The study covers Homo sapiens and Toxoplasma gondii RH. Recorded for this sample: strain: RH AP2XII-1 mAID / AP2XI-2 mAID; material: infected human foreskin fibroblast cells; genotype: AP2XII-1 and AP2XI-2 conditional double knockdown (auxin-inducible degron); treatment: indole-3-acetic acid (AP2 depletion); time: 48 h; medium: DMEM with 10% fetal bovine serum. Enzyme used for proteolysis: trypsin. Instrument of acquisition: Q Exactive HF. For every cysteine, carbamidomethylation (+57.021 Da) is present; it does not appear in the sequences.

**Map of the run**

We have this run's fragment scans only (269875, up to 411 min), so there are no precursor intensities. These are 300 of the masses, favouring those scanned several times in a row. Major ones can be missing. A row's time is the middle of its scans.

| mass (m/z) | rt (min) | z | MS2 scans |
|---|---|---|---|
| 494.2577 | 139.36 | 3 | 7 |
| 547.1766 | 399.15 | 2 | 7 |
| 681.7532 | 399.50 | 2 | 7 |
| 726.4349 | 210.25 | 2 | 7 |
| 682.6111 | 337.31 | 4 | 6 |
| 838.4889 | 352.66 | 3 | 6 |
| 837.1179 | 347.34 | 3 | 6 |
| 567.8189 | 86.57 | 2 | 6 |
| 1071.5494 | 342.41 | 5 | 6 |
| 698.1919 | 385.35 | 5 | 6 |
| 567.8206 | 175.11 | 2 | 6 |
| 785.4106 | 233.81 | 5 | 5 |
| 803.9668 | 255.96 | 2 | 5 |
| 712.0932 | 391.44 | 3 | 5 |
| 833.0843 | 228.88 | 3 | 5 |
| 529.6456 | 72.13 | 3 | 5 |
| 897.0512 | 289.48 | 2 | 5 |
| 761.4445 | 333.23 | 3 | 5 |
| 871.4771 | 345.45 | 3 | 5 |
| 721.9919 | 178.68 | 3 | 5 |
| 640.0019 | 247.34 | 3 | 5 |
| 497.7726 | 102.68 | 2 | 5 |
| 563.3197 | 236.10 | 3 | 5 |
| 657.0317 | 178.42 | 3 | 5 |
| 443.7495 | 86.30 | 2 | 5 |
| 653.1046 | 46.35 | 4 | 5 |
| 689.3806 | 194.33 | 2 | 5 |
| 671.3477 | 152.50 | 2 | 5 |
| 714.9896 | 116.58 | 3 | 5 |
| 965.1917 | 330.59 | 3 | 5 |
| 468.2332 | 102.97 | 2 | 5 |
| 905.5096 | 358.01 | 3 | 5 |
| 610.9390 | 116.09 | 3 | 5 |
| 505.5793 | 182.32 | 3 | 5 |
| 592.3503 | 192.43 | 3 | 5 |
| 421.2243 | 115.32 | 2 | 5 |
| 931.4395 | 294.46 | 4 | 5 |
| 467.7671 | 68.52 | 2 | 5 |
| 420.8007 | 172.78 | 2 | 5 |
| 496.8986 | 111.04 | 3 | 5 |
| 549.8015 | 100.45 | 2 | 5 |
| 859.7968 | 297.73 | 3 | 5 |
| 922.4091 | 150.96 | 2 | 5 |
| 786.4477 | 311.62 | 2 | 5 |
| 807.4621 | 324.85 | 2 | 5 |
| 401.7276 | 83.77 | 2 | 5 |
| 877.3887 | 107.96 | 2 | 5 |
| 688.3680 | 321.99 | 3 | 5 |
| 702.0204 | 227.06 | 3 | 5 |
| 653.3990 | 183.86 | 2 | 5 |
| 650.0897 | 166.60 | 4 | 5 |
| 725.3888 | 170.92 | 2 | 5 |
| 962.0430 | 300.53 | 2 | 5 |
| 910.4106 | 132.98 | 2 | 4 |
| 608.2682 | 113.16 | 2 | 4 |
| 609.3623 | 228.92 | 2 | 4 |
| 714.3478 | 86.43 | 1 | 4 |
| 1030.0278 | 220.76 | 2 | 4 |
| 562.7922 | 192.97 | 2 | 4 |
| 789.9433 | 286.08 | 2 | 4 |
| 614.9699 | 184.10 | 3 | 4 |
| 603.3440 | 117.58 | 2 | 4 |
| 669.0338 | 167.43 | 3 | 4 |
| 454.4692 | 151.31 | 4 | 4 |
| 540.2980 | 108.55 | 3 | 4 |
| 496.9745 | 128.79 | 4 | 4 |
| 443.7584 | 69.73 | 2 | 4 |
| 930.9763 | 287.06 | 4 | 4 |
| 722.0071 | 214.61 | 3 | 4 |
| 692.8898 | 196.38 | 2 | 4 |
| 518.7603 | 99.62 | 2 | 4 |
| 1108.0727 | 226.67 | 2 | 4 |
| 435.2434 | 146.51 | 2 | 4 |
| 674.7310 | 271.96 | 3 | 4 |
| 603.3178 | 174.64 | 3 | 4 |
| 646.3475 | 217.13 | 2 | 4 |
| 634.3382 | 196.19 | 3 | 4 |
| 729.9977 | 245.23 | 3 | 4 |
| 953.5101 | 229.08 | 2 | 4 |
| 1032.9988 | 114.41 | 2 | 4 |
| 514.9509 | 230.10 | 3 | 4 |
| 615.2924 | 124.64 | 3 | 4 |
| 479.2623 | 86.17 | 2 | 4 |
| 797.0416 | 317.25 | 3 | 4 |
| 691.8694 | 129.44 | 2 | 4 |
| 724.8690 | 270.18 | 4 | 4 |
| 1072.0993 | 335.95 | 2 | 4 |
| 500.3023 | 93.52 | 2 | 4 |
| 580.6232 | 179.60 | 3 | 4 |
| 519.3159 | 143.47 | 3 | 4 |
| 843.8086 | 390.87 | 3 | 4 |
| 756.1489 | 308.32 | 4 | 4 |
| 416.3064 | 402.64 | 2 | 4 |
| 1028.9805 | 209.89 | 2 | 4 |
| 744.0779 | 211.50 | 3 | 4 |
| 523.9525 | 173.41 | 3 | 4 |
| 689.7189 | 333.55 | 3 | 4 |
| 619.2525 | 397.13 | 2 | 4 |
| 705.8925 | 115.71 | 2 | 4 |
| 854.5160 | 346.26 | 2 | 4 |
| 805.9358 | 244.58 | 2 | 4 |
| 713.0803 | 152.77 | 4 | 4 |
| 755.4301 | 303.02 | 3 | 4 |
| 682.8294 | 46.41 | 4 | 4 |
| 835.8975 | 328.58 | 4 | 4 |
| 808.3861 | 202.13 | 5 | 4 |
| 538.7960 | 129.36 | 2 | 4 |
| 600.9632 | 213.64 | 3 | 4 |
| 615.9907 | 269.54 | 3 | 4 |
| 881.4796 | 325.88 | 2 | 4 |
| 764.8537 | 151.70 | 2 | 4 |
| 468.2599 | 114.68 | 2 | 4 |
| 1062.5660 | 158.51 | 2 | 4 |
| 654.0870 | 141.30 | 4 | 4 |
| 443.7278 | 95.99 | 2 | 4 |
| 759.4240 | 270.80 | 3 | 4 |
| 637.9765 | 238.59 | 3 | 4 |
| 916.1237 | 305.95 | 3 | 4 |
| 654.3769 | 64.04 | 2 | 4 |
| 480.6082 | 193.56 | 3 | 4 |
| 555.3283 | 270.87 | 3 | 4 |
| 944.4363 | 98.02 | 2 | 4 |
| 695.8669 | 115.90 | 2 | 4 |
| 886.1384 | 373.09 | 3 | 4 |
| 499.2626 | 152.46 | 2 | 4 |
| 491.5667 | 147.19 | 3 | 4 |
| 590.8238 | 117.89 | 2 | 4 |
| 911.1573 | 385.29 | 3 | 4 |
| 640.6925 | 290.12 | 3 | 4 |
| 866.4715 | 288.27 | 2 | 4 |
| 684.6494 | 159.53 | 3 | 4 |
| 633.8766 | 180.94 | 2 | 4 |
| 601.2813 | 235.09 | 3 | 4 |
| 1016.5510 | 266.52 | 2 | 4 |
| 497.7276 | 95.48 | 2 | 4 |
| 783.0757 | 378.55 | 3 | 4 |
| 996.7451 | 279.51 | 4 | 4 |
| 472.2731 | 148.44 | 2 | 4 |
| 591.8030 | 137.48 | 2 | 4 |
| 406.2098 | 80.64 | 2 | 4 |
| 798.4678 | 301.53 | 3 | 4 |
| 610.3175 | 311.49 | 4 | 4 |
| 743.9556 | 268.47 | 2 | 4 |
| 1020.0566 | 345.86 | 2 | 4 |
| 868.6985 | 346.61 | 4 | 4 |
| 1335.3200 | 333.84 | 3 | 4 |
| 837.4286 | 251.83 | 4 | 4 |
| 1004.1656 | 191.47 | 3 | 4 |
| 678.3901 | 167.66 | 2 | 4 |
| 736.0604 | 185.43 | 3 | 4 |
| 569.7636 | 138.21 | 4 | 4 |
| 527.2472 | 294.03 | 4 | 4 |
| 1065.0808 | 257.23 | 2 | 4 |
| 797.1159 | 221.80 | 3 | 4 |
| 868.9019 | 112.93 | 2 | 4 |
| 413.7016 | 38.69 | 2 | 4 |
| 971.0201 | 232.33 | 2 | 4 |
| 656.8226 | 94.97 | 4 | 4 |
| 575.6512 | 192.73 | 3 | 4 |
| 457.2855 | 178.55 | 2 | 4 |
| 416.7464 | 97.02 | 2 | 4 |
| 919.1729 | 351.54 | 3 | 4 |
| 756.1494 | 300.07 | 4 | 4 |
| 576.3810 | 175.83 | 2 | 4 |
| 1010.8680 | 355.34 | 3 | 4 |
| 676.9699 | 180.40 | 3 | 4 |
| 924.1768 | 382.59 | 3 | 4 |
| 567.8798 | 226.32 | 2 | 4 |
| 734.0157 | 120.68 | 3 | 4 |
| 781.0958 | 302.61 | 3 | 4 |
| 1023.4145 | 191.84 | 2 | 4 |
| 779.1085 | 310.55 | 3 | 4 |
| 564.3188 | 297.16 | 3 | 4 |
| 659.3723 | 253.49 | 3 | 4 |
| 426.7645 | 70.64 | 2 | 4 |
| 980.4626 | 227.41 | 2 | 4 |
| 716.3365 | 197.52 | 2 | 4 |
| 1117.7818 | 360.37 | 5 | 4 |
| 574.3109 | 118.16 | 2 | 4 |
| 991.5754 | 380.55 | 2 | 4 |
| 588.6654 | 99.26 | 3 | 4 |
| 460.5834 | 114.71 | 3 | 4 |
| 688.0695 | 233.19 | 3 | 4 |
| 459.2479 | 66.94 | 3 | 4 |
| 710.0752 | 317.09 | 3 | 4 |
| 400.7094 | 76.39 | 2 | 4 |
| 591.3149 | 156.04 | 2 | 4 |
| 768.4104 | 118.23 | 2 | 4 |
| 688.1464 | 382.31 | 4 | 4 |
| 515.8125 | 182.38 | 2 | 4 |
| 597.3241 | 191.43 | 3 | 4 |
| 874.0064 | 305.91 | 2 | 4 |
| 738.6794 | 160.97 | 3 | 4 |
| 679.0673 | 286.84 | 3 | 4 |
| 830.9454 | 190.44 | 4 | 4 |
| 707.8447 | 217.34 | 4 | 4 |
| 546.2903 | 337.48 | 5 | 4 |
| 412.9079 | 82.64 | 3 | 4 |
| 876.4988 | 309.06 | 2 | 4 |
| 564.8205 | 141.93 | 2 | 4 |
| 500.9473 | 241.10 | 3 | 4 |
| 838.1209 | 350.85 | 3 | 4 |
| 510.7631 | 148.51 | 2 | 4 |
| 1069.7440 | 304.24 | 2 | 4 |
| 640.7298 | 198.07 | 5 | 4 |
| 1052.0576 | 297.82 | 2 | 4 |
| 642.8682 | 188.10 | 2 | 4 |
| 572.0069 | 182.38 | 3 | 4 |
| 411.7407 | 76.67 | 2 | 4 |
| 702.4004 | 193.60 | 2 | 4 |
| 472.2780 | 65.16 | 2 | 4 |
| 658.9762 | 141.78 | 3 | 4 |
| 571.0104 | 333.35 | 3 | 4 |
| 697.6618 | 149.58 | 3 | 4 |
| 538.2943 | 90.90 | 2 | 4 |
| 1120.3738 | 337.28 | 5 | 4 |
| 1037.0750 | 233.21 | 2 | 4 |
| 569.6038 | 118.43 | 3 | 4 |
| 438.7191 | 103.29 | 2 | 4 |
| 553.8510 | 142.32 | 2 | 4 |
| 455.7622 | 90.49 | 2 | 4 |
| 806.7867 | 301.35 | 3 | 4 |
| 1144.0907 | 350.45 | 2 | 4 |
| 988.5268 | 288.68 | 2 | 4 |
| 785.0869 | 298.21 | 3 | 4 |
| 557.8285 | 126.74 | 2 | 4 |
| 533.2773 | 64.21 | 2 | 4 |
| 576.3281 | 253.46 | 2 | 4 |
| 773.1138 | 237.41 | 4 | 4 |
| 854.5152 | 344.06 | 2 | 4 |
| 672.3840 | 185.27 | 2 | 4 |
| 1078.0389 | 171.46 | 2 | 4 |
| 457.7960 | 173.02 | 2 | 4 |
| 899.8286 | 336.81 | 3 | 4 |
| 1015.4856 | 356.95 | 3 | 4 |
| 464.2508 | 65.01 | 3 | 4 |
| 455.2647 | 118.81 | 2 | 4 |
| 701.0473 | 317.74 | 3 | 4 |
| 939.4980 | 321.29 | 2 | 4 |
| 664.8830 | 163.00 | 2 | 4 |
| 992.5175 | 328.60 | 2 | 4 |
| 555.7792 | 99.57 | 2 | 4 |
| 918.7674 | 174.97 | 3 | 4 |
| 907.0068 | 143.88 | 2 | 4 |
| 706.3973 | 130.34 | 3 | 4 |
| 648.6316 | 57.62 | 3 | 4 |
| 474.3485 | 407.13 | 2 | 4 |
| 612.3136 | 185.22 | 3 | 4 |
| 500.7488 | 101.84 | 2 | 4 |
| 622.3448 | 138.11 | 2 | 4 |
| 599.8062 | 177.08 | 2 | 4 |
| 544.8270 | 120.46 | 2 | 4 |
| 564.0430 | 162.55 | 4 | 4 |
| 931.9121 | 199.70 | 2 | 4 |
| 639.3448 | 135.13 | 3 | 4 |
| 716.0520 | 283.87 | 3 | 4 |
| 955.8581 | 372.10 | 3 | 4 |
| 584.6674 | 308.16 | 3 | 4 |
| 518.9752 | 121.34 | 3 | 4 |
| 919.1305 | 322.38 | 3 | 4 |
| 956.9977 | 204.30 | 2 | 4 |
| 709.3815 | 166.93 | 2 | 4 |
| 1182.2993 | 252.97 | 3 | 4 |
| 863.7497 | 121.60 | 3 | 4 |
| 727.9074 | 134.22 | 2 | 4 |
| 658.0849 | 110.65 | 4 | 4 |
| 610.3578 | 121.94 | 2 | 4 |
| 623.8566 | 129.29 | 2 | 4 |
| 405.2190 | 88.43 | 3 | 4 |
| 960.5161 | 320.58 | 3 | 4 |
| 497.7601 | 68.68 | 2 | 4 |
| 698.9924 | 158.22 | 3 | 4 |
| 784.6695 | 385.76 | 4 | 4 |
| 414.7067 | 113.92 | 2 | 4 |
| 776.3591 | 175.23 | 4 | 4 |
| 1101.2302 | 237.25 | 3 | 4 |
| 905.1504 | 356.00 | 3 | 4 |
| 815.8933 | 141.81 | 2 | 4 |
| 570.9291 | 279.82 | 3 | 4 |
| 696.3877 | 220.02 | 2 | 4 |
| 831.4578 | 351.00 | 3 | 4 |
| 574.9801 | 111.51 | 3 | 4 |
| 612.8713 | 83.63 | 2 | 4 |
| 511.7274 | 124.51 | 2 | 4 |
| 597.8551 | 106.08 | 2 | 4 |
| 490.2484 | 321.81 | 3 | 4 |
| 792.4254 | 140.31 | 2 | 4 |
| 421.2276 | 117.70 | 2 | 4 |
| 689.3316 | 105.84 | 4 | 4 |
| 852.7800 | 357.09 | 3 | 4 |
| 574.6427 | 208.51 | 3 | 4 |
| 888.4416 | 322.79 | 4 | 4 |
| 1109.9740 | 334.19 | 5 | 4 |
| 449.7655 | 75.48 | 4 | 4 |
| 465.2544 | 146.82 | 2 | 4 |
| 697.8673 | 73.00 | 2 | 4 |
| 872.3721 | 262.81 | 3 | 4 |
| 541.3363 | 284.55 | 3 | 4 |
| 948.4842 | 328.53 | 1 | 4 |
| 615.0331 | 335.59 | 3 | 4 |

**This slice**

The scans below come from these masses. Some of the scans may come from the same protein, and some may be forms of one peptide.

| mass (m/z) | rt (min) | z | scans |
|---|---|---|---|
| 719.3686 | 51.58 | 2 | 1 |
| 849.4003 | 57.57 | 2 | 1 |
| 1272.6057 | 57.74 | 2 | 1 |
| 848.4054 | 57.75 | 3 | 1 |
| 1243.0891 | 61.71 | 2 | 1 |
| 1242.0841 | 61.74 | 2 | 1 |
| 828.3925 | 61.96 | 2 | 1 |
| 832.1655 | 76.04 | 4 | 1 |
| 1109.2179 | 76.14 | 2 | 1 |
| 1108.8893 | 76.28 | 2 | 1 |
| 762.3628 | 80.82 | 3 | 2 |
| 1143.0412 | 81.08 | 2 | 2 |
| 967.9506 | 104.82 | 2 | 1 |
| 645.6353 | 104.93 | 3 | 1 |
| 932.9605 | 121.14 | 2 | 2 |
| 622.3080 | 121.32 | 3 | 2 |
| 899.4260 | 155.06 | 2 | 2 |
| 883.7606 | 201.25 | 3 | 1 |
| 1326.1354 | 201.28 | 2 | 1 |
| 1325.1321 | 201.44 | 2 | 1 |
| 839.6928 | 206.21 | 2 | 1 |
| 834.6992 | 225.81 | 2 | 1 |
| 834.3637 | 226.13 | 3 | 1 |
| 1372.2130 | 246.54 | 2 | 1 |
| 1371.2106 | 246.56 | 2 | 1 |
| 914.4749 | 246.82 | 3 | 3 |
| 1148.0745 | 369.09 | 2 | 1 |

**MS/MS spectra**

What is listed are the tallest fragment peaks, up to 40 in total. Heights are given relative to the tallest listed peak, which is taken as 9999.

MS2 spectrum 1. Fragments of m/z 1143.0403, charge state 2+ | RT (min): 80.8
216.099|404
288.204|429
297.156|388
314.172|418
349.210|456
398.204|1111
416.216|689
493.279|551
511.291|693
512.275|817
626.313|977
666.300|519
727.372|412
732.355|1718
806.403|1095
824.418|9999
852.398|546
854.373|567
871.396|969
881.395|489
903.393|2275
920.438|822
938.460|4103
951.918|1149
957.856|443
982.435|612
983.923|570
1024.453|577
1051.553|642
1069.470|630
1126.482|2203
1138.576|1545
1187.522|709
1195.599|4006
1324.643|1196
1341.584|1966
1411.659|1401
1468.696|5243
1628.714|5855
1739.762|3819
Assigned peaks: 216.099 b(2) | 297.156 b(3)-H2O | 349.210 y(3) | 398.204 b(4)-H2O | 416.216 b(4) | 511.291 b(5)-H2O | 512.275 y(4) | 626.313 y(5) | 727.372 y(6) | 806.403 y(7)-H2O | 824.418 y(7) | 938.460 y(8) | 1051.553 y(9) | 1138.576 y(10) | 1195.599 y(11) | 1324.643 y(12) | 1468.696 y(14) | 1628.714 y(15) | 1739.762 y(16)-NH3
Candidates, best first:
1. NTVTLQCGSEGSLNPTNYTTK - high
Protein: SAG-related sequence SRS15C (TGRH88_006880, A0A7J6KD60, Toxoplasma gondii)

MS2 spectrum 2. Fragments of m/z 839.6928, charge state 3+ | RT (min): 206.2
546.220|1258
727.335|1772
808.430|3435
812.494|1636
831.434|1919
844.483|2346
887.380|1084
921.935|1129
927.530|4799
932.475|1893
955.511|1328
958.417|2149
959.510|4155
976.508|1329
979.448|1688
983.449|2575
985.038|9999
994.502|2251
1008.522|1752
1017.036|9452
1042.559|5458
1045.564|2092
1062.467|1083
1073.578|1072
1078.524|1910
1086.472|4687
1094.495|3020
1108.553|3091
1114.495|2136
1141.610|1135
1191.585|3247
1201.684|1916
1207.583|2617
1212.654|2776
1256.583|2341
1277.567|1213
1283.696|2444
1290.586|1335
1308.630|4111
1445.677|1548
Assigned peaks: 983.449 y(8) | 1114.495 y(9) | 1277.567 y(10)
Candidates, best first:
1. DM(ox)HVEEIEGSPYMDAIQDYMK - low
Protein: Glutaredoxin (TGVEG_279400, A0A125YYW6, Toxoplasma gondii), if the peptide is right

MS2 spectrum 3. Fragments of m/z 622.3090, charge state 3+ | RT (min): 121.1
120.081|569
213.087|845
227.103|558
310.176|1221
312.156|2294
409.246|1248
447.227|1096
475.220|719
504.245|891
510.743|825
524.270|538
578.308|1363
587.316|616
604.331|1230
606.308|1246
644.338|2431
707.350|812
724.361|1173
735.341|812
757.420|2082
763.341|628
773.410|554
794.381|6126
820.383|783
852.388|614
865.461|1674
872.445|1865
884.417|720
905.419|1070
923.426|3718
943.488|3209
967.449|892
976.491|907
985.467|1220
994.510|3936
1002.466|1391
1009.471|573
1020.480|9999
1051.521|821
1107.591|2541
Assigned peaks: 120.081 F immonium | 510.743 y(8)^2 | 578.308 y(4) | 707.350 y(5) | 794.381 y(6) | 905.419 y(7)-H2O | 923.426 y(7) | 1002.466 y(8)-H2O | 1020.480 y(8)
Candidates, best first:
1. LTVPETGFPESEQQFR - fairly high
Protein: SAG-related sequence SRS15C (TGRH88_006880, A0A7J6KD60, Toxoplasma gondii)
Likely also present: HLEFLEDTLK, 2+, precursor 622.83. Ions: 884.417 b(7) | 985.467 b(8) | 994.510 y(8) | 1107.591 y(9)

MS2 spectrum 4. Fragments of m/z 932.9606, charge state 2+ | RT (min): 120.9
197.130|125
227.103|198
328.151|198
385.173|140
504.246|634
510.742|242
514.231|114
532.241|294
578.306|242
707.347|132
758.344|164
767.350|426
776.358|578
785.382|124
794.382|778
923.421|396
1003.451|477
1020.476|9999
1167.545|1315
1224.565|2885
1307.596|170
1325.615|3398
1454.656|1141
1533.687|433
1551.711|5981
Same neutral mass as scan 3, in a different charge state and at about the same time. Shared peaks include scan 3's y(4), y(5), y(6), y(7), y(8) and y(8)^2.
Assigned peaks: 197.130 b(2)-H2O | 227.103 int PE | 328.151 int PET | 385.173 int PETG | 510.742 y(8)^2 | 532.241 int PETGF | 578.306 y(4) | 707.347 y(5) | 767.350 y(13)-H2O^2 | 776.358 y(13)^2 | 794.382 y(6) | 923.421 y(7) | 1003.451 y(8)-NH3 | 1020.476 y(8) | 1167.545 y(9) | 1224.565 y(10) | 1307.596 y(11)-H2O | 1325.615 y(11) | 1454.656 y(12) | 1533.687 y(13)-H2O | 1551.711 y(13)
Candidates, best first:
1. LTVPETGFPESEQQFR - high
Protein: SAG-related sequence SRS15C (TGRH88_006880, A0A7J6KD60, Toxoplasma gondii)

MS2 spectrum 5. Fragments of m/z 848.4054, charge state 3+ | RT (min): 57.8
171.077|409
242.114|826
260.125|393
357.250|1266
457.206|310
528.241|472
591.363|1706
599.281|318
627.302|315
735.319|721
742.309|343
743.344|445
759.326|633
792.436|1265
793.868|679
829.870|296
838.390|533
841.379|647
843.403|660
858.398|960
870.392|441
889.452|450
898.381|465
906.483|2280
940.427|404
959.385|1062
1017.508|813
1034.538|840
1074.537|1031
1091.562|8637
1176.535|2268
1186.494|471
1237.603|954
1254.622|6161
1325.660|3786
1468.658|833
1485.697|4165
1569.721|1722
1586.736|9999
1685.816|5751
Assigned peaks: 171.077 b(2)-H2O | 242.114 b(3)-H2O | 260.125 b(3) | 357.250 y(3) | 457.206 int ENNV | 591.363 y(5) | 742.309 b(8)-NH3 | 743.344 y(13)^2 | 759.326 b(8) | 792.436 y(7) | 793.868 y(14)^2 | 841.379 b(9)-NH3 | 843.403 y(15)^2 | 858.398 b(9) | 889.452 y(8)-NH3 | 906.483 y(8) | 940.427 b(10)-NH3 | 1017.508 y(9)-NH3 | 1034.538 y(9) | 1074.537 y(10)-NH3 | 1091.562 y(10) | 1237.603 y(11)-NH3 | 1254.622 y(11) | 1325.660 y(12) | 1468.658 y(13)-NH3 | 1485.697 y(13) | 1569.721 y(14)-NH3 | 1586.736 y(14) | 1685.816 y(15)
Candidates, best first:
1. TSAAAENNVVTCAYGQNSNPHPLK - high
Protein: SAG-related sequence SRS15C (TGRH88_006880, A0A7J6KD60, Toxoplasma gondii)

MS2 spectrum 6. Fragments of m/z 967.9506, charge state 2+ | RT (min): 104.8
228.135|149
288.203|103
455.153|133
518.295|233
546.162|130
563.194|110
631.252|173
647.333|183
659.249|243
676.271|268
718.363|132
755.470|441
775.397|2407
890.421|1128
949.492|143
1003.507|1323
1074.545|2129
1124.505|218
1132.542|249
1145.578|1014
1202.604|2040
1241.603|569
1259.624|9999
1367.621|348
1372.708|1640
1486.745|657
Assigned peaks: 228.135 int NI | 288.203 y(2) | 518.295 y(4) | 546.162 b(5)-NH3 | 563.194 b(5) | 647.333 y(5) | 659.249 b(6)-NH3 | 676.271 b(6) | 775.397 y(7) | 890.421 y(8) | 1003.507 y(9) | 1074.545 y(10) | 1145.578 y(11) | 1202.604 y(12) | 1241.603 y(13)-H2O | 1259.624 y(13) | 1372.708 y(14) | 1486.745 y(15)
Candidates, best first:
1. SNSCNIGGAALDGAETELR - high
Protein: SAG-related sequence SRS15C (TGRH88_006880, A0A7J6KD60, Toxoplasma gondii)

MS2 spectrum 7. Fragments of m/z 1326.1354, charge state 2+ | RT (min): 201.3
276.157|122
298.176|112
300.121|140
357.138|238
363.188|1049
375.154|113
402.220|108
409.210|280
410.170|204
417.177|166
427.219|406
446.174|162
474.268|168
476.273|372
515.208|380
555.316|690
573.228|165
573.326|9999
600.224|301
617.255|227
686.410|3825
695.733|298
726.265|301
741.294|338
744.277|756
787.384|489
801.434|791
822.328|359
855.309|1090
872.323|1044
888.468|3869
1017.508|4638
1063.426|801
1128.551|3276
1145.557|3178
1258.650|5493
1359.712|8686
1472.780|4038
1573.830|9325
Assigned peaks: 276.157 y(2) | 298.176 int PLS | 357.138 b(4)-H2O | 363.188 y(3) | 375.154 b(4) | 417.177 int EWT | 427.219 int PLSE | 476.273 y(4) | 515.208 b(6)-H2O | 555.316 y(5)-H2O | 573.326 y(5) | 686.410 y(6) | 744.277 b(8)-NH3 | 801.434 y(7) | 872.323 b(9)-H2O | 888.468 y(8) | 1017.508 y(9) | 1128.551 y(10)-NH3 | 1145.557 y(10) | 1258.650 y(11) | 1359.712 y(12) | 1472.780 y(13) | 1573.830 y(14)
Candidates, best first:
1. GSETASNNEWTLTLQESDLPLSEK as its M+2 isotope - fairly high
Protein: SAG-related sequence SRS15C (TGRH88_006880, A0A7J6KD60, Toxoplasma gondii)

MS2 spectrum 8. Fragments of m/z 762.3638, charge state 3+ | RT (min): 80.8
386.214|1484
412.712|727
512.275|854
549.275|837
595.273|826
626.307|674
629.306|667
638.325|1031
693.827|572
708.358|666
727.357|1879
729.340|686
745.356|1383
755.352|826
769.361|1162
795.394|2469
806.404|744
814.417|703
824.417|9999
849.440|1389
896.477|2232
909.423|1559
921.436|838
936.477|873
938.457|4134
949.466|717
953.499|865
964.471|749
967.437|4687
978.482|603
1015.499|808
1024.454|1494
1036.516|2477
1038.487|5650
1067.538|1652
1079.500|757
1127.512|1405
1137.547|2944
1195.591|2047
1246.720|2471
The same neutral mass as scan 1, in a different charge state and at about the same time. Shared peaks include that scan's y(4), y(5), y(6), y(7), y(8) and y(11).
Assigned peaks: 412.712 y(7)^2 | 512.275 y(4) | 626.307 y(5) | 727.357 y(6) | 806.404 y(7)-H2O | 824.417 y(7) | 921.436 y(8)-NH3 | 938.457 y(8) | 1195.591 y(11)
Candidates, best first:
1. NTVTLQCGSEGSLNPTNYTTK - fairly high
Protein: SAG-related sequence SRS15C (TGRH88_006880, A0A7J6KD60, Toxoplasma gondii)
Likely also present: MGAEVAGDSIGDEFK, 2+, precursor 763.35. Ions: 595.273 y(5) | 708.358 y(6) | 967.437 y(9) | 1137.547 y(11)

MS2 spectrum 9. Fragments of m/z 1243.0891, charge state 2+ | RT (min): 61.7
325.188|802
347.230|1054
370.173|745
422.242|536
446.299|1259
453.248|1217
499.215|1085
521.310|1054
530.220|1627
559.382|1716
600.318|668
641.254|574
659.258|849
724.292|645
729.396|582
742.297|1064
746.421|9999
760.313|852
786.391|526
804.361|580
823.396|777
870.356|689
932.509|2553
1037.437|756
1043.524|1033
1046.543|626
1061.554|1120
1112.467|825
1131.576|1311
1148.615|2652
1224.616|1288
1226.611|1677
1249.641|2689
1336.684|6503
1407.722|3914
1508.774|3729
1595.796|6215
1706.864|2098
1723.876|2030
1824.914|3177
Assigned peaks: 347.230 y(3) | 446.299 y(4) | 530.220 b(5) | 559.382 y(5) | 641.254 b(6)-H2O | 659.258 b(6) | 742.297 b(7)-H2O | 760.313 b(7) | 870.356 b(8)-H2O | 932.509 y(8) | 1061.554 y(9) | 1131.576 y(10)-NH3 | 1148.615 y(10) | 1249.641 y(11) | 1336.684 y(12) | 1407.722 y(13) | 1508.774 y(14) | 1595.796 y(15) | 1723.876 y(16) | 1824.914 y(17)
Candidates, best first:
1. SEQNAETQSTASTSECNVIVTVK as its M+2 isotope - high
Protein: SAG-related sequence SRS15C (TGRH88_006880, A0A7J6KD60, Toxoplasma gondii)

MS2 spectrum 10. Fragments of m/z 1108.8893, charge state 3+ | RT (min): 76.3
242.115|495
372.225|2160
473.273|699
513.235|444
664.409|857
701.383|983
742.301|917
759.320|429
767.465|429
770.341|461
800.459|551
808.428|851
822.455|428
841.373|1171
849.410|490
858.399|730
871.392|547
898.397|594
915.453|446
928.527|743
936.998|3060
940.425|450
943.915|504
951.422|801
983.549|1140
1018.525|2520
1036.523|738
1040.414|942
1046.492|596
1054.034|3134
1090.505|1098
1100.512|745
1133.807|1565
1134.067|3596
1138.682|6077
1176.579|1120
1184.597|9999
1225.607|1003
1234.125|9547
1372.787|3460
Against scan 5, the neutral mass is about 781.45 Da heavier. Recurring here: that scan's b(8) and b(9). Shifted by that mass, divided by the ion's charge: scan 5's y(3) to 1138.682 (y(10) here), y(5) to 1372.787 (y(12) here), y(13)^2 to 1134.067 (y(20)^2 here), y(14)^2 to 1184.597 (y(21)^2 here), y(15)^2 to 1234.125 (y(22)^2 here).
Assigned peaks: 242.115 b(3)-H2O | 372.225 y(3) | 473.273 y(4) | 513.235 b(6)-H2O | 701.383 y(6) | 742.301 b(8)-NH3 | 759.320 b(8) | 800.459 y(7) | 841.373 b(9)-NH3 | 858.399 b(9) | 936.998 y(17)^2 | 940.425 b(10)-NH3 | 1018.525 y(18)^2 | 1054.034 y(19)^2 | 1134.067 y(20)^2 | 1138.682 y(10) | 1184.597 y(21)^2 | 1225.607 y(22)-NH3^2 | 1234.125 y(22)^2 | 1372.787 y(12)
Candidates, best first:
1. TSAAAENNVVTCAYGQNSNPHPLKVEVTPQK - fairly high
Protein: SAG-related sequence SRS15C (TGRH88_006880, A0A7J6KD60, Toxoplasma gondii)

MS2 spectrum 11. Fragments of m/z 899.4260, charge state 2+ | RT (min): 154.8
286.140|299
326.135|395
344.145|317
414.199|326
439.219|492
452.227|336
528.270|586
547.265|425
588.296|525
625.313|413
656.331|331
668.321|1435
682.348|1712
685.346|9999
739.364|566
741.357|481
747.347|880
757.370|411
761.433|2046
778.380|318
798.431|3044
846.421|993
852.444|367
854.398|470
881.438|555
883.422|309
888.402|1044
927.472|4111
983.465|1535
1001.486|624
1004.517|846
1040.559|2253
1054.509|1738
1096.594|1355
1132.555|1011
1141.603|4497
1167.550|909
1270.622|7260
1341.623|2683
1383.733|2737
Assigned peaks: 326.135 b(3)-H2O | 344.145 b(3) | 439.219 b(4)-H2O | 528.270 b(5) | 547.265 y(4) | 747.347 y(6) | 778.380 y(14)^2 | 846.421 y(7) | 983.465 y(8) | 1054.509 y(9) | 1341.623 y(12)
Candidates, best first:
1. (ac)-AETLASEAHVAEWADR - high
Protein: Glutaredoxin (TGVEG_279400, A0A125YYW6, Toxoplasma gondii)

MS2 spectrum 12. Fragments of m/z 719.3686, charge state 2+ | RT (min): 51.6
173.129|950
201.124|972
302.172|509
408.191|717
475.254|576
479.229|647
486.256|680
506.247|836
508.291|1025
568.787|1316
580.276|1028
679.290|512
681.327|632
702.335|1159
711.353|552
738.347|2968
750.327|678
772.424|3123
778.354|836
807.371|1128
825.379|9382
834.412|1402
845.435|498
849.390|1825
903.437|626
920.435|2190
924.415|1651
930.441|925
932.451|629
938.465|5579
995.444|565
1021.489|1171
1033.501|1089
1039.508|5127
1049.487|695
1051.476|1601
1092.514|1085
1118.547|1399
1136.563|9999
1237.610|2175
Assigned peaks: 173.129 a(2) | 201.124 b(2) | 302.172 b(3) | 408.191 y(3) | 479.229 y(4) | 568.787 y(11)^2 | 580.276 y(5) | 681.327 y(6) | 738.347 y(7) | 807.371 y(8)-H2O | 825.379 y(8) | 938.465 y(9) | 1039.508 y(10) | 1118.547 y(11)-H2O | 1136.563 y(11) | 1237.610 y(12)
Candidates, best first:
1. TVTPTISGTTATCK - high
Protein: SAG-related sequence SRS15C (TGRH88_006880, A0A7J6KD60, Toxoplasma gondii)
Likely also present: NQYTCPTVNVDK, 2+, precursor 719.84. Ions: 475.254 y(4) | 772.424 y(7) | 932.451 y(8) | 1033.501 y(9)

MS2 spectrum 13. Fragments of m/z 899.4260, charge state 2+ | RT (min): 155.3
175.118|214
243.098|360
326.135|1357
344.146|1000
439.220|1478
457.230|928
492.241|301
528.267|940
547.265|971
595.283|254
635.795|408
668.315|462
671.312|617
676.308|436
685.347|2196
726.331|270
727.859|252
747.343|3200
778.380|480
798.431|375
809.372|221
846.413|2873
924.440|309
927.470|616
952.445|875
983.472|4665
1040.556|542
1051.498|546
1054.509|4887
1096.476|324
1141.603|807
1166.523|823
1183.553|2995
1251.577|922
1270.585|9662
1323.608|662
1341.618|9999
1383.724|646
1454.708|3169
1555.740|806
The same precursor as scan 11. Recurring here: that scan's b(5), y(4), y(6), y(7), y(8), y(9), y(12) and y(14)^2.
Assigned peaks: 175.118 y(1) | 243.098 b(2) | 326.135 b(3)-H2O | 344.146 b(3) | 439.220 b(4)-H2O | 457.230 b(4) | 492.241 y(8)^2 | 528.267 b(5) | 547.265 y(4) | 635.795 y(11)^2 | 671.312 y(12)^2 | 676.308 y(5) | 726.331 b(7)-H2O | 727.859 y(13)^2 | 747.343 y(6) | 778.380 y(14)^2 | 846.413 y(7) | 924.440 a(9) | 952.445 b(9) | 983.472 y(8) | 1051.498 b(10) | 1054.509 y(9) | 1166.523 y(10)-NH3 | 1183.553 y(10) | 1251.577 b(12) | 1270.585 y(11) | 1323.608 y(12)-H2O | 1341.618 y(12) | 1454.708 y(13) | 1555.740 y(14)
Candidates, best first:
1. (ac)-AETLASEAHVAEWADR - high
Protein: Glutaredoxin (TGVEG_279400, A0A125YYW6, Toxoplasma gondii)

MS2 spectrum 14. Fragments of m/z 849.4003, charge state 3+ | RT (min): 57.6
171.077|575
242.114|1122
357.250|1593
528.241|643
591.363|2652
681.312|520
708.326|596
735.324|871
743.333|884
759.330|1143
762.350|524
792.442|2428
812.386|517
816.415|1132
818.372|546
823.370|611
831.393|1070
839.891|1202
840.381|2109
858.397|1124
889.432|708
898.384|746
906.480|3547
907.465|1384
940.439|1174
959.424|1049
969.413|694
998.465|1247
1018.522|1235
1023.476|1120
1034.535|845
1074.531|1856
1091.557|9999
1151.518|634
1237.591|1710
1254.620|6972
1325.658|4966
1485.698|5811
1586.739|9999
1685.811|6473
Assigned peaks: 171.077 b(2)-H2O | 242.114 b(3)-H2O | 357.250 y(3) | 591.363 y(5) | 759.330 b(8) | 792.442 y(7) | 840.381 b(9)-H2O | 858.397 b(9) | 906.480 y(8) | 940.439 b(10)-NH3 | 998.465 y(18)-NH3^2 | 1034.535 y(9) | 1074.531 y(10)-NH3 | 1091.557 y(10) | 1237.591 y(11)-NH3 | 1254.620 y(11) | 1325.658 y(12) | 1485.698 y(13) | 1586.739 y(14) | 1685.811 y(15)
Candidates, best first:
1. TSAAAENNVVTCAYGQNSNPHPLK as its M+3 isotope - medium
2. TSAAAEN(deam)NVVTCAYGQNSNPHPLK as its M+2 isotope - very low
A deamidated peptide is hard to tell from a heavier isotope of the unmodified one.
Protein: SAG-related sequence SRS15C (TGRH88_006880, A0A7J6KD60, Toxoplasma gondii)

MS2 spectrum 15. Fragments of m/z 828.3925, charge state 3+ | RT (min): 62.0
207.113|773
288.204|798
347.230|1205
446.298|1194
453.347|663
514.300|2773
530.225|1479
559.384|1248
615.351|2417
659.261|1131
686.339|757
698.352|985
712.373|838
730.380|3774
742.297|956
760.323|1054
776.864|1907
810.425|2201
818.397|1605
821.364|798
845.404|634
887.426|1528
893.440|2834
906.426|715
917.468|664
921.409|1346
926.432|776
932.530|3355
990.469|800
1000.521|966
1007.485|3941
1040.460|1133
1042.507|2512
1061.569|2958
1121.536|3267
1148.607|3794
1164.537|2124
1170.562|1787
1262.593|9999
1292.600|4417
Assigned peaks: 347.230 y(3) | 446.298 y(4) | 530.225 b(5) | 559.384 y(5) | 659.261 b(6) | 742.297 b(7)-H2O | 760.323 b(7) | 932.530 y(8) | 1061.569 y(9) | 1148.607 y(10)
Candidates, best first:
1. SEQNAETQSTASTSECNVIVTVK - fairly high
Protein: SAG-related sequence SRS15C (TGRH88_006880, A0A7J6KD60, Toxoplasma gondii)
Likely also present: SFEGNNNYDTPELR, 2+, precursor 828.37. Ions: 288.204 y(2) | 514.300 y(4) | 615.351 y(5) | 730.380 y(6) | 893.440 y(7) | 1007.485 y(8) | 1292.600 y(11)

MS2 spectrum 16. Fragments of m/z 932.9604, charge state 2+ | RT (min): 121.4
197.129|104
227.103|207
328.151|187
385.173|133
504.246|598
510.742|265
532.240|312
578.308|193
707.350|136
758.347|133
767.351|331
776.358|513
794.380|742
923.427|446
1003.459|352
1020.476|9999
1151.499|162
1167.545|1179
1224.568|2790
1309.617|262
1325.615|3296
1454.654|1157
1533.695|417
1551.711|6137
Same precursor as scan 4. Recurring here: scan 4's y(8), y(8)^2, y(9), y(10), y(11), y(12), y(13) and y(13)^2.
Assigned peaks: 197.129 b(2)-H2O | 227.103 int PE | 328.151 int PET | 385.173 int PETG | 510.742 y(8)^2 | 532.240 int PETGF | 578.308 y(4) | 707.350 y(5) | 767.351 y(13)-H2O^2 | 776.358 y(13)^2 | 794.380 y(6) | 923.427 y(7) | 1003.459 y(8)-NH3 | 1020.476 y(8) | 1167.545 y(9) | 1224.568 y(10) | 1325.615 y(11) | 1454.654 y(12) | 1533.695 y(13)-H2O | 1551.711 y(13)
Candidates, best first:
1. LTVPETGFPESEQQFR - high
Protein: SAG-related sequence SRS15C (TGRH88_006880, A0A7J6KD60, Toxoplasma gondii)

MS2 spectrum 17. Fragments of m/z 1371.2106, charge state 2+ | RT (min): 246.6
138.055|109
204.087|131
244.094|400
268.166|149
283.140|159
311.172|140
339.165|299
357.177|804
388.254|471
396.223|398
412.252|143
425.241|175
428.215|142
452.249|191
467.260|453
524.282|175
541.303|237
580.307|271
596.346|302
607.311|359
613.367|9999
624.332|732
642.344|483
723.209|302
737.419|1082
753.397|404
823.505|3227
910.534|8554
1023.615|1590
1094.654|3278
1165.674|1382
Assigned peaks: 244.094 b(2) | 283.140 int PQG | 339.165 b(3)-H2O | 357.177 b(3) | 388.254 y(4) | 396.223 int IPQG | 412.252 int NLIA | 452.249 b(4)-H2O | 467.260 int PQGLA | 541.303 b(5) | 596.346 y(6)-NH3 | 613.367 y(6) | 624.332 b(6)-H2O | 642.344 b(6) | 737.419 b(7)-H2O | 823.505 y(8) | 910.534 y(9) | 1023.615 y(10) | 1094.654 y(11) | 1165.674 y(12)
Candidates, best first:
1. ENLIATLQCSSEETAAISPIPQGLAK - fairly high
Protein: SAG-related sequence SRS15C (TGRH88_006880, A0A7J6KD60, Toxoplasma gondii)

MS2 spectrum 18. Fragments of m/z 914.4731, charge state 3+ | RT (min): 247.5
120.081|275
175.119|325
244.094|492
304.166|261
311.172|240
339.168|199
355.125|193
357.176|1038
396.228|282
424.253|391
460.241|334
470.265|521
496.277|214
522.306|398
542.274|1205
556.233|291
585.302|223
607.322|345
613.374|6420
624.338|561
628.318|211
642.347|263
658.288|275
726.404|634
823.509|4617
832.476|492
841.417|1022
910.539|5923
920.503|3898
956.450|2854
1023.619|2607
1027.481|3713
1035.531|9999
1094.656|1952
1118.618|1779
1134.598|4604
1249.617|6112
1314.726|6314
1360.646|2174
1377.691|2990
The same neutral mass as scan 17, at another charge. Recurring here: scan 17's b(2), b(3), b(6), y(6), y(8), y(9), y(10) and y(11).
Assigned peaks: 244.094 b(2) | 339.168 b(3)-H2O | 357.176 b(3) | 396.228 int IPQG | 470.265 b(4) | 613.374 y(6) | 624.338 b(6)-H2O | 642.347 b(6) | 823.509 y(8) | 910.539 y(9) | 1023.619 y(10) | 1094.656 y(11)
Candidates, best first:
1. ENLIATLQCSSEETAAISPIPQGLAK - fairly high
Protein: SAG-related sequence SRS15C (TGRH88_006880, A0A7J6KD60, Toxoplasma gondii)

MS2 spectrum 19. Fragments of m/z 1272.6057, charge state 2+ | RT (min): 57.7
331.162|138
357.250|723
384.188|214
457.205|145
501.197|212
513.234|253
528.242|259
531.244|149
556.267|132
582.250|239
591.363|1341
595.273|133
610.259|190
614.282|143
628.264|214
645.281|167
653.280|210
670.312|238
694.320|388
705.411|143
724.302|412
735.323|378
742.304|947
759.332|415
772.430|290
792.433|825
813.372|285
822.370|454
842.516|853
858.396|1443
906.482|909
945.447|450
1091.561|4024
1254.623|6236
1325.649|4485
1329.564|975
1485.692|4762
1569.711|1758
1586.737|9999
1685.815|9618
Assigned peaks: 331.162 b(4) | 357.250 y(3) | 384.188 b(5)-H2O | 457.205 int ENNV | 513.234 b(6)-H2O | 531.244 b(6) | 591.363 y(5) | 628.264 b(7)-NH3 | 645.281 b(7) | 705.411 y(6) | 742.304 b(8)-NH3 | 759.332 b(8) | 792.433 y(7) | 858.396 b(9) | 906.482 y(8) | 1091.561 y(10) | 1254.623 y(11) | 1325.649 y(12) | 1485.692 y(13) | 1569.711 y(14)-NH3 | 1586.737 y(14) | 1685.815 y(15)
Candidates, best first:
1. TSAAAENNVVTCAYGQNSNPHPLK as its M+1 isotope - high
Protein: SAG-related sequence SRS15C (TGRH88_006880, A0A7J6KD60, Toxoplasma gondii)

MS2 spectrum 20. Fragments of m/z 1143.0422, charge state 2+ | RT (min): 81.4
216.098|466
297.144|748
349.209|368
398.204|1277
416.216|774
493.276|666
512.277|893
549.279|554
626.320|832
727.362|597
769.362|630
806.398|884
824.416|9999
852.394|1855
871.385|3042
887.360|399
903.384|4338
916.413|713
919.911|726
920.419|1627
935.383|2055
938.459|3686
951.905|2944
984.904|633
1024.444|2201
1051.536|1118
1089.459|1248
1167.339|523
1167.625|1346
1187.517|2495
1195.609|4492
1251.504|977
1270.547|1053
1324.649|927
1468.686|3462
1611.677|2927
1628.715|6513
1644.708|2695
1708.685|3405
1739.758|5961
The same neutral mass as scan 8, at another charge. Shared peaks include that scan's y(4), y(5), y(6), y(7), y(8) and y(11).
Assigned peaks: 216.098 b(2) | 349.209 y(3) | 398.204 b(4)-H2O | 416.216 b(4) | 512.277 y(4) | 626.320 y(5) | 727.362 y(6) | 806.398 y(7)-H2O | 824.416 y(7) | 938.459 y(8) | 1051.536 y(9) | 1195.609 y(11) | 1324.649 y(12) | 1468.686 y(14) | 1611.677 y(15)-NH3 | 1628.715 y(15) | 1739.758 y(16)-NH3
Candidates, best first:
1. NTVTLQCGSEGSLNPTNYTTK - high
Protein: SAG-related sequence SRS15C (TGRH88_006880, A0A7J6KD60, Toxoplasma gondii)

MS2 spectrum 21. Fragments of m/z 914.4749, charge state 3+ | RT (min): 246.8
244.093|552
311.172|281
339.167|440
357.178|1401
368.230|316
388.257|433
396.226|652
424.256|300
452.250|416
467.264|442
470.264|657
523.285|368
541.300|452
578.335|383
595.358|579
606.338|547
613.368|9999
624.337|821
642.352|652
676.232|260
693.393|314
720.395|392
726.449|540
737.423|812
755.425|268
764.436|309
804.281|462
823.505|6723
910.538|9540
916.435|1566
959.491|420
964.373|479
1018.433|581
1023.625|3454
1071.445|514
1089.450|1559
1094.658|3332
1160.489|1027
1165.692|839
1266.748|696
The same neutral mass as scan 17, in a different charge state and at about the same time. Recurring here: that scan's b(6), y(4), y(6), y(8), y(9), y(10), y(11) and y(12).
Assigned peaks: 244.093 b(2) | 339.167 b(3)-H2O | 357.178 b(3) | 388.257 y(4) | 396.226 int IPQG | 452.250 b(4)-H2O | 467.264 int PQGLA | 470.264 b(4) | 523.285 b(5)-H2O | 541.300 b(5) | 613.368 y(6) | 624.337 b(6)-H2O | 642.352 b(6) | 726.449 y(7) | 737.423 b(7)-H2O | 755.425 b(7) | 823.505 y(8) | 910.538 y(9) | 1023.625 y(10) | 1094.658 y(11) | 1165.692 y(12) | 1266.748 y(13)
Candidates, best first:
1. ENLIATLQCSSEETAAISPIPQGLAK - high
Protein: SAG-related sequence SRS15C (TGRH88_006880, A0A7J6KD60, Toxoplasma gondii)

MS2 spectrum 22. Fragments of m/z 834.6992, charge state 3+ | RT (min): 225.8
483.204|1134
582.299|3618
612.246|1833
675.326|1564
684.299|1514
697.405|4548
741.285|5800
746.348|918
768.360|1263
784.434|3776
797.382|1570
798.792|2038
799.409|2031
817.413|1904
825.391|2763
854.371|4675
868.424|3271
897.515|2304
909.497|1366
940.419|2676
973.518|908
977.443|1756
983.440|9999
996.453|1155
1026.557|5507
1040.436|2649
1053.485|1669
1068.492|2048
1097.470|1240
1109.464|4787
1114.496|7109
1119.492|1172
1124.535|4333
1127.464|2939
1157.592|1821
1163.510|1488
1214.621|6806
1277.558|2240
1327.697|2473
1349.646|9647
Assigned peaks: 483.204 b(4) | 612.246 b(5) | 684.299 y(5) | 741.285 b(6) | 797.382 y(6) | 854.371 b(7) | 868.424 y(7) | 983.440 y(8) | 1040.436 b(9) | 1097.470 y(9)-NH3 | 1109.464 b(10)-H2O | 1114.496 y(9) | 1119.492 y(19)-NH3^2 | 1127.464 b(10) | 1277.558 y(10)
Candidates, best first:
1. DMHVEEIEGSPYMDAIQDYMK as its M+1 isotope - high
Protein: Glutaredoxin (TGVEG_279400, A0A125YYW6, Toxoplasma gondii)

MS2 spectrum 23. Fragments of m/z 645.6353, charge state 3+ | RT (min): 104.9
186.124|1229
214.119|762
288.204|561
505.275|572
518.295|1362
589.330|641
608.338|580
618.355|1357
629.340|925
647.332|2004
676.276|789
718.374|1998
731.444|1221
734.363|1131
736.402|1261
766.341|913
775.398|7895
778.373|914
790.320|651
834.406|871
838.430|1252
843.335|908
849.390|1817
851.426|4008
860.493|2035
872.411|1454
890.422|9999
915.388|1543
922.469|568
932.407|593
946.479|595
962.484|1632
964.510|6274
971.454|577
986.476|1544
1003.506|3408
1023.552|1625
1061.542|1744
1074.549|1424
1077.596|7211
The same neutral mass as scan 6, at another charge and at about the same time. Shared peaks include that scan's b(6), y(2), y(4), y(5), y(7), y(8), y(9) and y(10).
Assigned peaks: 288.204 y(2) | 518.295 y(4) | 647.332 y(5) | 676.276 b(6) | 718.374 y(6) | 775.398 y(7) | 790.320 b(8) | 843.335 b(9)-H2O | 872.411 y(8)-H2O | 890.422 y(8) | 932.407 b(10) | 986.476 y(9)-NH3 | 1003.506 y(9) | 1074.549 y(10)
Candidates, best first:
1. SNSCNIGGAALDGAETELR - high
Protein: SAG-related sequence SRS15C (TGRH88_006880, A0A7J6KD60, Toxoplasma gondii)

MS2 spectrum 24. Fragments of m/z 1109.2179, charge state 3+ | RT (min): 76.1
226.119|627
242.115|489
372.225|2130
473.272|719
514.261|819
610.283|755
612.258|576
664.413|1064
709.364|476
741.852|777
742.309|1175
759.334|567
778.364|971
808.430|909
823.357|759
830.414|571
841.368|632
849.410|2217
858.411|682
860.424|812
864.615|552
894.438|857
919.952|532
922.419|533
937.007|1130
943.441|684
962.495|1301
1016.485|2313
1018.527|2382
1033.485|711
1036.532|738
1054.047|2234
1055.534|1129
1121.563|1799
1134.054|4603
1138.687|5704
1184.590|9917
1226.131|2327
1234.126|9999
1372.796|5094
Assigned peaks: 226.119 int PQ | 242.115 b(3)-H2O | 372.225 y(3) | 473.272 y(4) | 742.309 b(8)-NH3 | 759.334 b(8) | 841.368 b(9)-NH3 | 858.411 b(9) | 937.007 y(17)^2 | 1018.527 y(18)^2 | 1054.047 y(19)^2 | 1134.054 y(20)^2 | 1138.687 y(10) | 1184.590 y(21)^2 | 1234.126 y(22)^2 | 1372.796 y(12)
Candidates, best first:
1. TSAAAENNVVTCAYGQNSNPHPLKVEVTPQK as its M+1 isotope - fairly high
Protein: SAG-related sequence SRS15C (TGRH88_006880, A0A7J6KD60, Toxoplasma gondii)

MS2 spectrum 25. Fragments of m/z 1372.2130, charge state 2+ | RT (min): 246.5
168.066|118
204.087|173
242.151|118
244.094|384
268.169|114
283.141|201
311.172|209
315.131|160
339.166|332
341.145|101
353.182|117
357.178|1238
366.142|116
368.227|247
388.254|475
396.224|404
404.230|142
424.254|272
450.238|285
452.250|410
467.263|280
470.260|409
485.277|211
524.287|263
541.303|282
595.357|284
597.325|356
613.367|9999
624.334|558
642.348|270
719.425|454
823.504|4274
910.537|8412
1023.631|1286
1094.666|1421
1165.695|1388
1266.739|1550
Assigned peaks: 242.151 int LQ | 244.094 b(2) | 283.141 int PQG | 339.166 b(3)-H2O | 357.178 b(3) | 388.254 y(4) | 396.224 int IPQG | 452.250 b(4)-H2O | 467.263 int PQGLA | 470.260 b(4) | 541.303 b(5) | 613.367 y(6) | 624.334 b(6)-H2O | 642.348 b(6) | 823.504 y(8) | 910.537 y(9) | 1023.631 y(10) | 1094.666 y(11) | 1165.695 y(12) | 1266.739 y(13)
Candidates, best first:
1. ENLIATLQCSSEETAAISPIPQGLAK as its M+2 isotope - high
Protein: SAG-related sequence SRS15C (TGRH88_006880, A0A7J6KD60, Toxoplasma gondii)

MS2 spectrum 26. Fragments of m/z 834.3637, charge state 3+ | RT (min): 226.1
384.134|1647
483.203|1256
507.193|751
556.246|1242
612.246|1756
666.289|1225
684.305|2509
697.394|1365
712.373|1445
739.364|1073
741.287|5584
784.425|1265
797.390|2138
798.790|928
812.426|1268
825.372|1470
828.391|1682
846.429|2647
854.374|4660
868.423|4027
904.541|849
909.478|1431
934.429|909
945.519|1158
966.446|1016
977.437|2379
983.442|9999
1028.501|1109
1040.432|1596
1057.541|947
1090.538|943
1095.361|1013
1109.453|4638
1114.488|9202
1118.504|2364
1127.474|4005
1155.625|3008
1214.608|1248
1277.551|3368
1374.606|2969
Assigned peaks: 384.134 b(3) | 483.203 b(4) | 507.193 int PYMD | 556.246 y(4) | 612.246 b(5) | 666.289 y(5)-H2O | 684.305 y(5) | 741.287 b(6) | 797.390 y(6) | 854.374 b(7) | 868.423 y(7) | 983.442 y(8) | 1040.432 b(9) | 1109.453 b(10)-H2O | 1114.488 y(9) | 1127.474 b(10) | 1277.551 y(10) | 1374.606 y(11)
Candidates, best first:
1. DMHVEEIEGSPYMDAIQDYMK - high
Protein: Glutaredoxin (TGVEG_279400, A0A125YYW6, Toxoplasma gondii)

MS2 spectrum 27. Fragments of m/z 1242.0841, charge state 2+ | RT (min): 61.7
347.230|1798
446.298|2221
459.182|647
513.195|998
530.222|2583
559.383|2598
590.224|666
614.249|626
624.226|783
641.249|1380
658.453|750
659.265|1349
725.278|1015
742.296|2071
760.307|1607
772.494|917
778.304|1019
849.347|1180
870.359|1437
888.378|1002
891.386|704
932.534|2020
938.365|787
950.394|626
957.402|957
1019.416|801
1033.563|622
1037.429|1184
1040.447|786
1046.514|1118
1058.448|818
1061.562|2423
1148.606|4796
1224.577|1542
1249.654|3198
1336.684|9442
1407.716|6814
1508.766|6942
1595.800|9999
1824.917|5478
Same neutral mass as scan 15, at another charge and at about the same time. The peaks in common include that scan's b(6), b(7), y(3), y(4), y(5), y(8), y(9) and y(10).
Assigned peaks: 347.230 y(3) | 446.298 y(4) | 459.182 b(4) | 513.195 b(5)-NH3 | 530.222 b(5) | 559.383 y(5) | 641.249 b(6)-H2O | 658.453 y(6) | 659.265 b(6) | 742.296 b(7)-H2O | 760.307 b(7) | 772.494 y(7) | 870.359 b(8)-H2O | 888.378 b(8) | 932.534 y(8) | 957.402 b(9)-H2O | 1058.448 b(10)-H2O | 1061.562 y(9) | 1148.606 y(10) | 1249.654 y(11) | 1336.684 y(12) | 1407.716 y(13) | 1508.766 y(14) | 1595.800 y(15) | 1824.917 y(17)
Candidates, best first:
1. SEQNAETQSTASTSECNVIVTVK - high
Protein: SAG-related sequence SRS15C (TGRH88_006880, A0A7J6KD60, Toxoplasma gondii)

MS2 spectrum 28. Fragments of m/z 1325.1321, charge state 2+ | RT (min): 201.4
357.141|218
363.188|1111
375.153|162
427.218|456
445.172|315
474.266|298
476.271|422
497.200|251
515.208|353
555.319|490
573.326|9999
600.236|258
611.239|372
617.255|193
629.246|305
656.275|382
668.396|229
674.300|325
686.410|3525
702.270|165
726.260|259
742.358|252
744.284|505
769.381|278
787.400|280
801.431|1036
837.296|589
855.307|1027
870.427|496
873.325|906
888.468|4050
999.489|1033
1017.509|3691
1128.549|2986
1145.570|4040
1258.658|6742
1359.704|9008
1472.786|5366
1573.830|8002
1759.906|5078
Assigned peaks: 357.141 b(4)-H2O | 363.188 y(3) | 375.153 b(4) | 427.218 int PLSE | 445.172 int SNNE | 476.271 y(4) | 515.208 b(6)-H2O | 555.319 y(5)-H2O | 573.326 y(5) | 629.246 b(7)-H2O | 668.396 y(6)-H2O | 686.410 y(6) | 744.284 b(8)-NH3 | 801.431 y(7) | 873.325 b(9)-NH3 | 888.468 y(8) | 999.489 y(9)-H2O | 1017.509 y(9) | 1128.549 y(10)-NH3 | 1145.570 y(10) | 1258.658 y(11) | 1359.704 y(12) | 1472.786 y(13) | 1573.830 y(14) | 1759.906 y(15)
Candidates, best first:
1. GSETASNNEWTLTLQESDLPLSEK - high
Protein: SAG-related sequence SRS15C (TGRH88_006880, A0A7J6KD60, Toxoplasma gondii)

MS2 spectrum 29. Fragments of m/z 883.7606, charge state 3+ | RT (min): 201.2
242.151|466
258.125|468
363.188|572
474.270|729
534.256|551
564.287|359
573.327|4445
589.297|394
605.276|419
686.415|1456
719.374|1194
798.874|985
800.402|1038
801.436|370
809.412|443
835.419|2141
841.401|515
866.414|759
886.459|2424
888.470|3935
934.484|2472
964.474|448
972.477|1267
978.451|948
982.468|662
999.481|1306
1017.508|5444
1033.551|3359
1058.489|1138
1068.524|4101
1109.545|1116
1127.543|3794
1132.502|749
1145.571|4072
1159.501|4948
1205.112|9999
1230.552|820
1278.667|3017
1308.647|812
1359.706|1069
The same neutral mass as scan 28, at another charge and at about the same time. Recurring here: that scan's y(3), y(5), y(6), y(7), y(8), y(9), y(10) and y(12).
Assigned peaks: 363.188 y(3) | 564.287 y(10)-H2O^2 | 573.327 y(5) | 686.415 y(6) | 801.436 y(7) | 888.470 y(8) | 1017.508 y(9) | 1145.571 y(10) | 1359.706 y(12)
Candidates, best first:
1. GSETASNNEWTLTLQESDLPLSEK - fairly high
Protein: SAG-related sequence SRS15C (TGRH88_006880, A0A7J6KD60, Toxoplasma gondii)

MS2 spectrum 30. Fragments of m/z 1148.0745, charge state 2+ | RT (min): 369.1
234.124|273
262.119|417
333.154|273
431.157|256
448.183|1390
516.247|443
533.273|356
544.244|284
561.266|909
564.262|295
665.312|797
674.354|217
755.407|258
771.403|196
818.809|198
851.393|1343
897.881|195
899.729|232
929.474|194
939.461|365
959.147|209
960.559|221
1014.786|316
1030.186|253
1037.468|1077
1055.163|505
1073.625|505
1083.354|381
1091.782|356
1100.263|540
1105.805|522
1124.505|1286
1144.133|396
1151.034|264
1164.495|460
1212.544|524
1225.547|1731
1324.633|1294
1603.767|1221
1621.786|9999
Assigned peaks: 234.124 a(2) | 262.119 b(2) | 333.154 b(3) | 431.157 b(4)-NH3 | 448.183 b(4) | 533.273 a(5) | 544.244 b(5)-NH3 | 561.266 b(5) | 564.262 y(5) | 665.312 y(6) | 674.354 b(6) | 771.403 b(7) | 851.393 y(7) | 1037.468 y(8) | 1124.505 y(9) | 1225.547 y(10) | 1324.633 y(11) | 1603.767 y(14)-H2O | 1621.786 y(14)
Candidates, best first:
1. NFADILPSIVTSWWTSDNTK - high
Protein: SAG-related sequence SRS15C (TGRH88_006880, A0A7J6KD60, Toxoplasma gondii)

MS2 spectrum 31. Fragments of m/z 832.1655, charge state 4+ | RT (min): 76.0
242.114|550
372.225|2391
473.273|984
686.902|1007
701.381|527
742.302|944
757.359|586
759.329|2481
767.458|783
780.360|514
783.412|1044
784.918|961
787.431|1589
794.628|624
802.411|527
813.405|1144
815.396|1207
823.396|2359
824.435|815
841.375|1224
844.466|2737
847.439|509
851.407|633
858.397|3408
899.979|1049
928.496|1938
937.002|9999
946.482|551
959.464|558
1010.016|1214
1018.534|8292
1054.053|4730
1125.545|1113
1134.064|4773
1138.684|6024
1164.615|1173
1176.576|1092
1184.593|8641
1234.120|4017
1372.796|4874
Assigned peaks: 242.114 b(3)-H2O | 372.225 y(3) | 473.273 y(4) | 686.902 y(12)^2 | 701.381 y(6) | 742.302 b(8)-NH3 | 759.329 b(8) | 841.375 b(9)-NH3 | 844.466 y(15)^2 | 858.397 b(9) | 899.979 y(16)-NH3^2 | 928.496 y(17)-NH3^2 | 937.002 y(17)^2 | 1010.016 y(18)-NH3^2 | 1018.534 y(18)^2 | 1054.053 y(19)^2 | 1125.545 y(20)-NH3^2 | 1134.064 y(20)^2 | 1138.684 y(10) | 1184.593 y(21)^2 | 1234.120 y(22)^2 | 1372.796 y(12)
Candidates, best first:
1. TSAAAENNVVTCAYGQNSNPHPLKVEVTPQK as its M+1 isotope - fairly high
Protein: SAG-related sequence SRS15C (TGRH88_006880, A0A7J6KD60, Toxoplasma gondii)

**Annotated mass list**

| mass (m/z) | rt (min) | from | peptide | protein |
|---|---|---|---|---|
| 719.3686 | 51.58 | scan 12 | TVTPTISGTTATCK | SAG-related sequence SRS15C (A0A7J6KD60) |
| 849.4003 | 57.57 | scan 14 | TSAAAENNVVTCAYGQNSNPHPLK as its M+3 isotope (uncertain) | SAG-related sequence SRS15C (A0A7J6KD60) |
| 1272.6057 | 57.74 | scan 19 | TSAAAENNVVTCAYGQNSNPHPLK as its M+1 isotope | SAG-related sequence SRS15C (A0A7J6KD60) |
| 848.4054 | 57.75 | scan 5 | TSAAAENNVVTCAYGQNSNPHPLK | SAG-related sequence SRS15C (A0A7J6KD60) |
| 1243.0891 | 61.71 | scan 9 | SEQNAETQSTASTSECNVIVTVK as its M+2 isotope | SAG-related sequence SRS15C (A0A7J6KD60) |
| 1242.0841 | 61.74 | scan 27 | SEQNAETQSTASTSECNVIVTVK | SAG-related sequence SRS15C (A0A7J6KD60) |
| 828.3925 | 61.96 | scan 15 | SEQNAETQSTASTSECNVIVTVK | SAG-related sequence SRS15C (A0A7J6KD60) |
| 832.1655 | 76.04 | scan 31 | TSAAAENNVVTCAYGQNSNPHPLKVEVTPQK as its M+1 isotope | SAG-related sequence SRS15C (A0A7J6KD60) |
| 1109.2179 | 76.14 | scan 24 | TSAAAENNVVTCAYGQNSNPHPLKVEVTPQK as its M+1 isotope | SAG-related sequence SRS15C (A0A7J6KD60) |
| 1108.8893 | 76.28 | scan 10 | TSAAAENNVVTCAYGQNSNPHPLKVEVTPQK | SAG-related sequence SRS15C (A0A7J6KD60) |
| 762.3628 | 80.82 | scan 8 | NTVTLQCGSEGSLNPTNYTTK | SAG-related sequence SRS15C (A0A7J6KD60) |
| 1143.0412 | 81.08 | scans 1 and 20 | NTVTLQCGSEGSLNPTNYTTK | SAG-related sequence SRS15C (A0A7J6KD60) |
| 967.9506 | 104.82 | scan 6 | SNSCNIGGAALDGAETELR | SAG-related sequence SRS15C (A0A7J6KD60) |
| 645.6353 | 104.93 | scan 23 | SNSCNIGGAALDGAETELR | SAG-related sequence SRS15C (A0A7J6KD60) |
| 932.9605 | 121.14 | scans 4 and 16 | LTVPETGFPESEQQFR | SAG-related sequence SRS15C (A0A7J6KD60) |
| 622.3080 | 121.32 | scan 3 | LTVPETGFPESEQQFR | SAG-related sequence SRS15C (A0A7J6KD60) |
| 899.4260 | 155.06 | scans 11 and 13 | (ac)-AETLASEAHVAEWADR | Glutaredoxin (A0A125YYW6) |
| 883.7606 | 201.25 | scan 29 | GSETASNNEWTLTLQESDLPLSEK | SAG-related sequence SRS15C (A0A7J6KD60) |
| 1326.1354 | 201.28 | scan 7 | GSETASNNEWTLTLQESDLPLSEK as its M+2 isotope | SAG-related sequence SRS15C (A0A7J6KD60) |
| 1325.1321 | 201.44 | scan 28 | GSETASNNEWTLTLQESDLPLSEK | SAG-related sequence SRS15C (A0A7J6KD60) |
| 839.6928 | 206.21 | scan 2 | DM(ox)HVEEIEGSPYMDAIQDYMK (uncertain) | Glutaredoxin (A0A125YYW6), if the peptide is right |
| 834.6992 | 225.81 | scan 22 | DMHVEEIEGSPYMDAIQDYMK as its M+1 isotope | Glutaredoxin (A0A125YYW6) |
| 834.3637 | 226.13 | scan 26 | DMHVEEIEGSPYMDAIQDYMK | Glutaredoxin (A0A125YYW6) |
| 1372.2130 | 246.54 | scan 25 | ENLIATLQCSSEETAAISPIPQGLAK as its M+2 isotope | SAG-related sequence SRS15C (A0A7J6KD60) |
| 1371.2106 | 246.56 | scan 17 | ENLIATLQCSSEETAAISPIPQGLAK | SAG-related sequence SRS15C (A0A7J6KD60) |
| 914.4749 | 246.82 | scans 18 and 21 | ENLIATLQCSSEETAAISPIPQGLAK | SAG-related sequence SRS15C (A0A7J6KD60) |
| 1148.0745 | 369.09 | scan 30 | NFADILPSIVTSWWTSDNTK | SAG-related sequence SRS15C (A0A7J6KD60) |

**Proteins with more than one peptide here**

- Scans 1, 3, 4, 5, 6, 7, 8, 9, 10, 12, 14, 15, 16, 17, 18, 19, 20, 21, 23, 24, 25, 27, 28, 29, 30 and 31: 10 peptides of SAG-related sequence SRS15C (TGRH88_006880, A0A7J6KD60, Toxoplasma gondii). These scans cover residues 57-70, 93-118, 131-149, 168-191, 226-277, 292-311, 316-331 and 350-372 of its 401 residues.
- Scans 11, 13, 22 and 26: 2 peptides of Glutaredoxin (TGVEG_279400, A0A125YYW6, Toxoplasma gondii). These scans cover residues 36-51 and 83-103 of its 146 residues. Scan 2 may belong here too.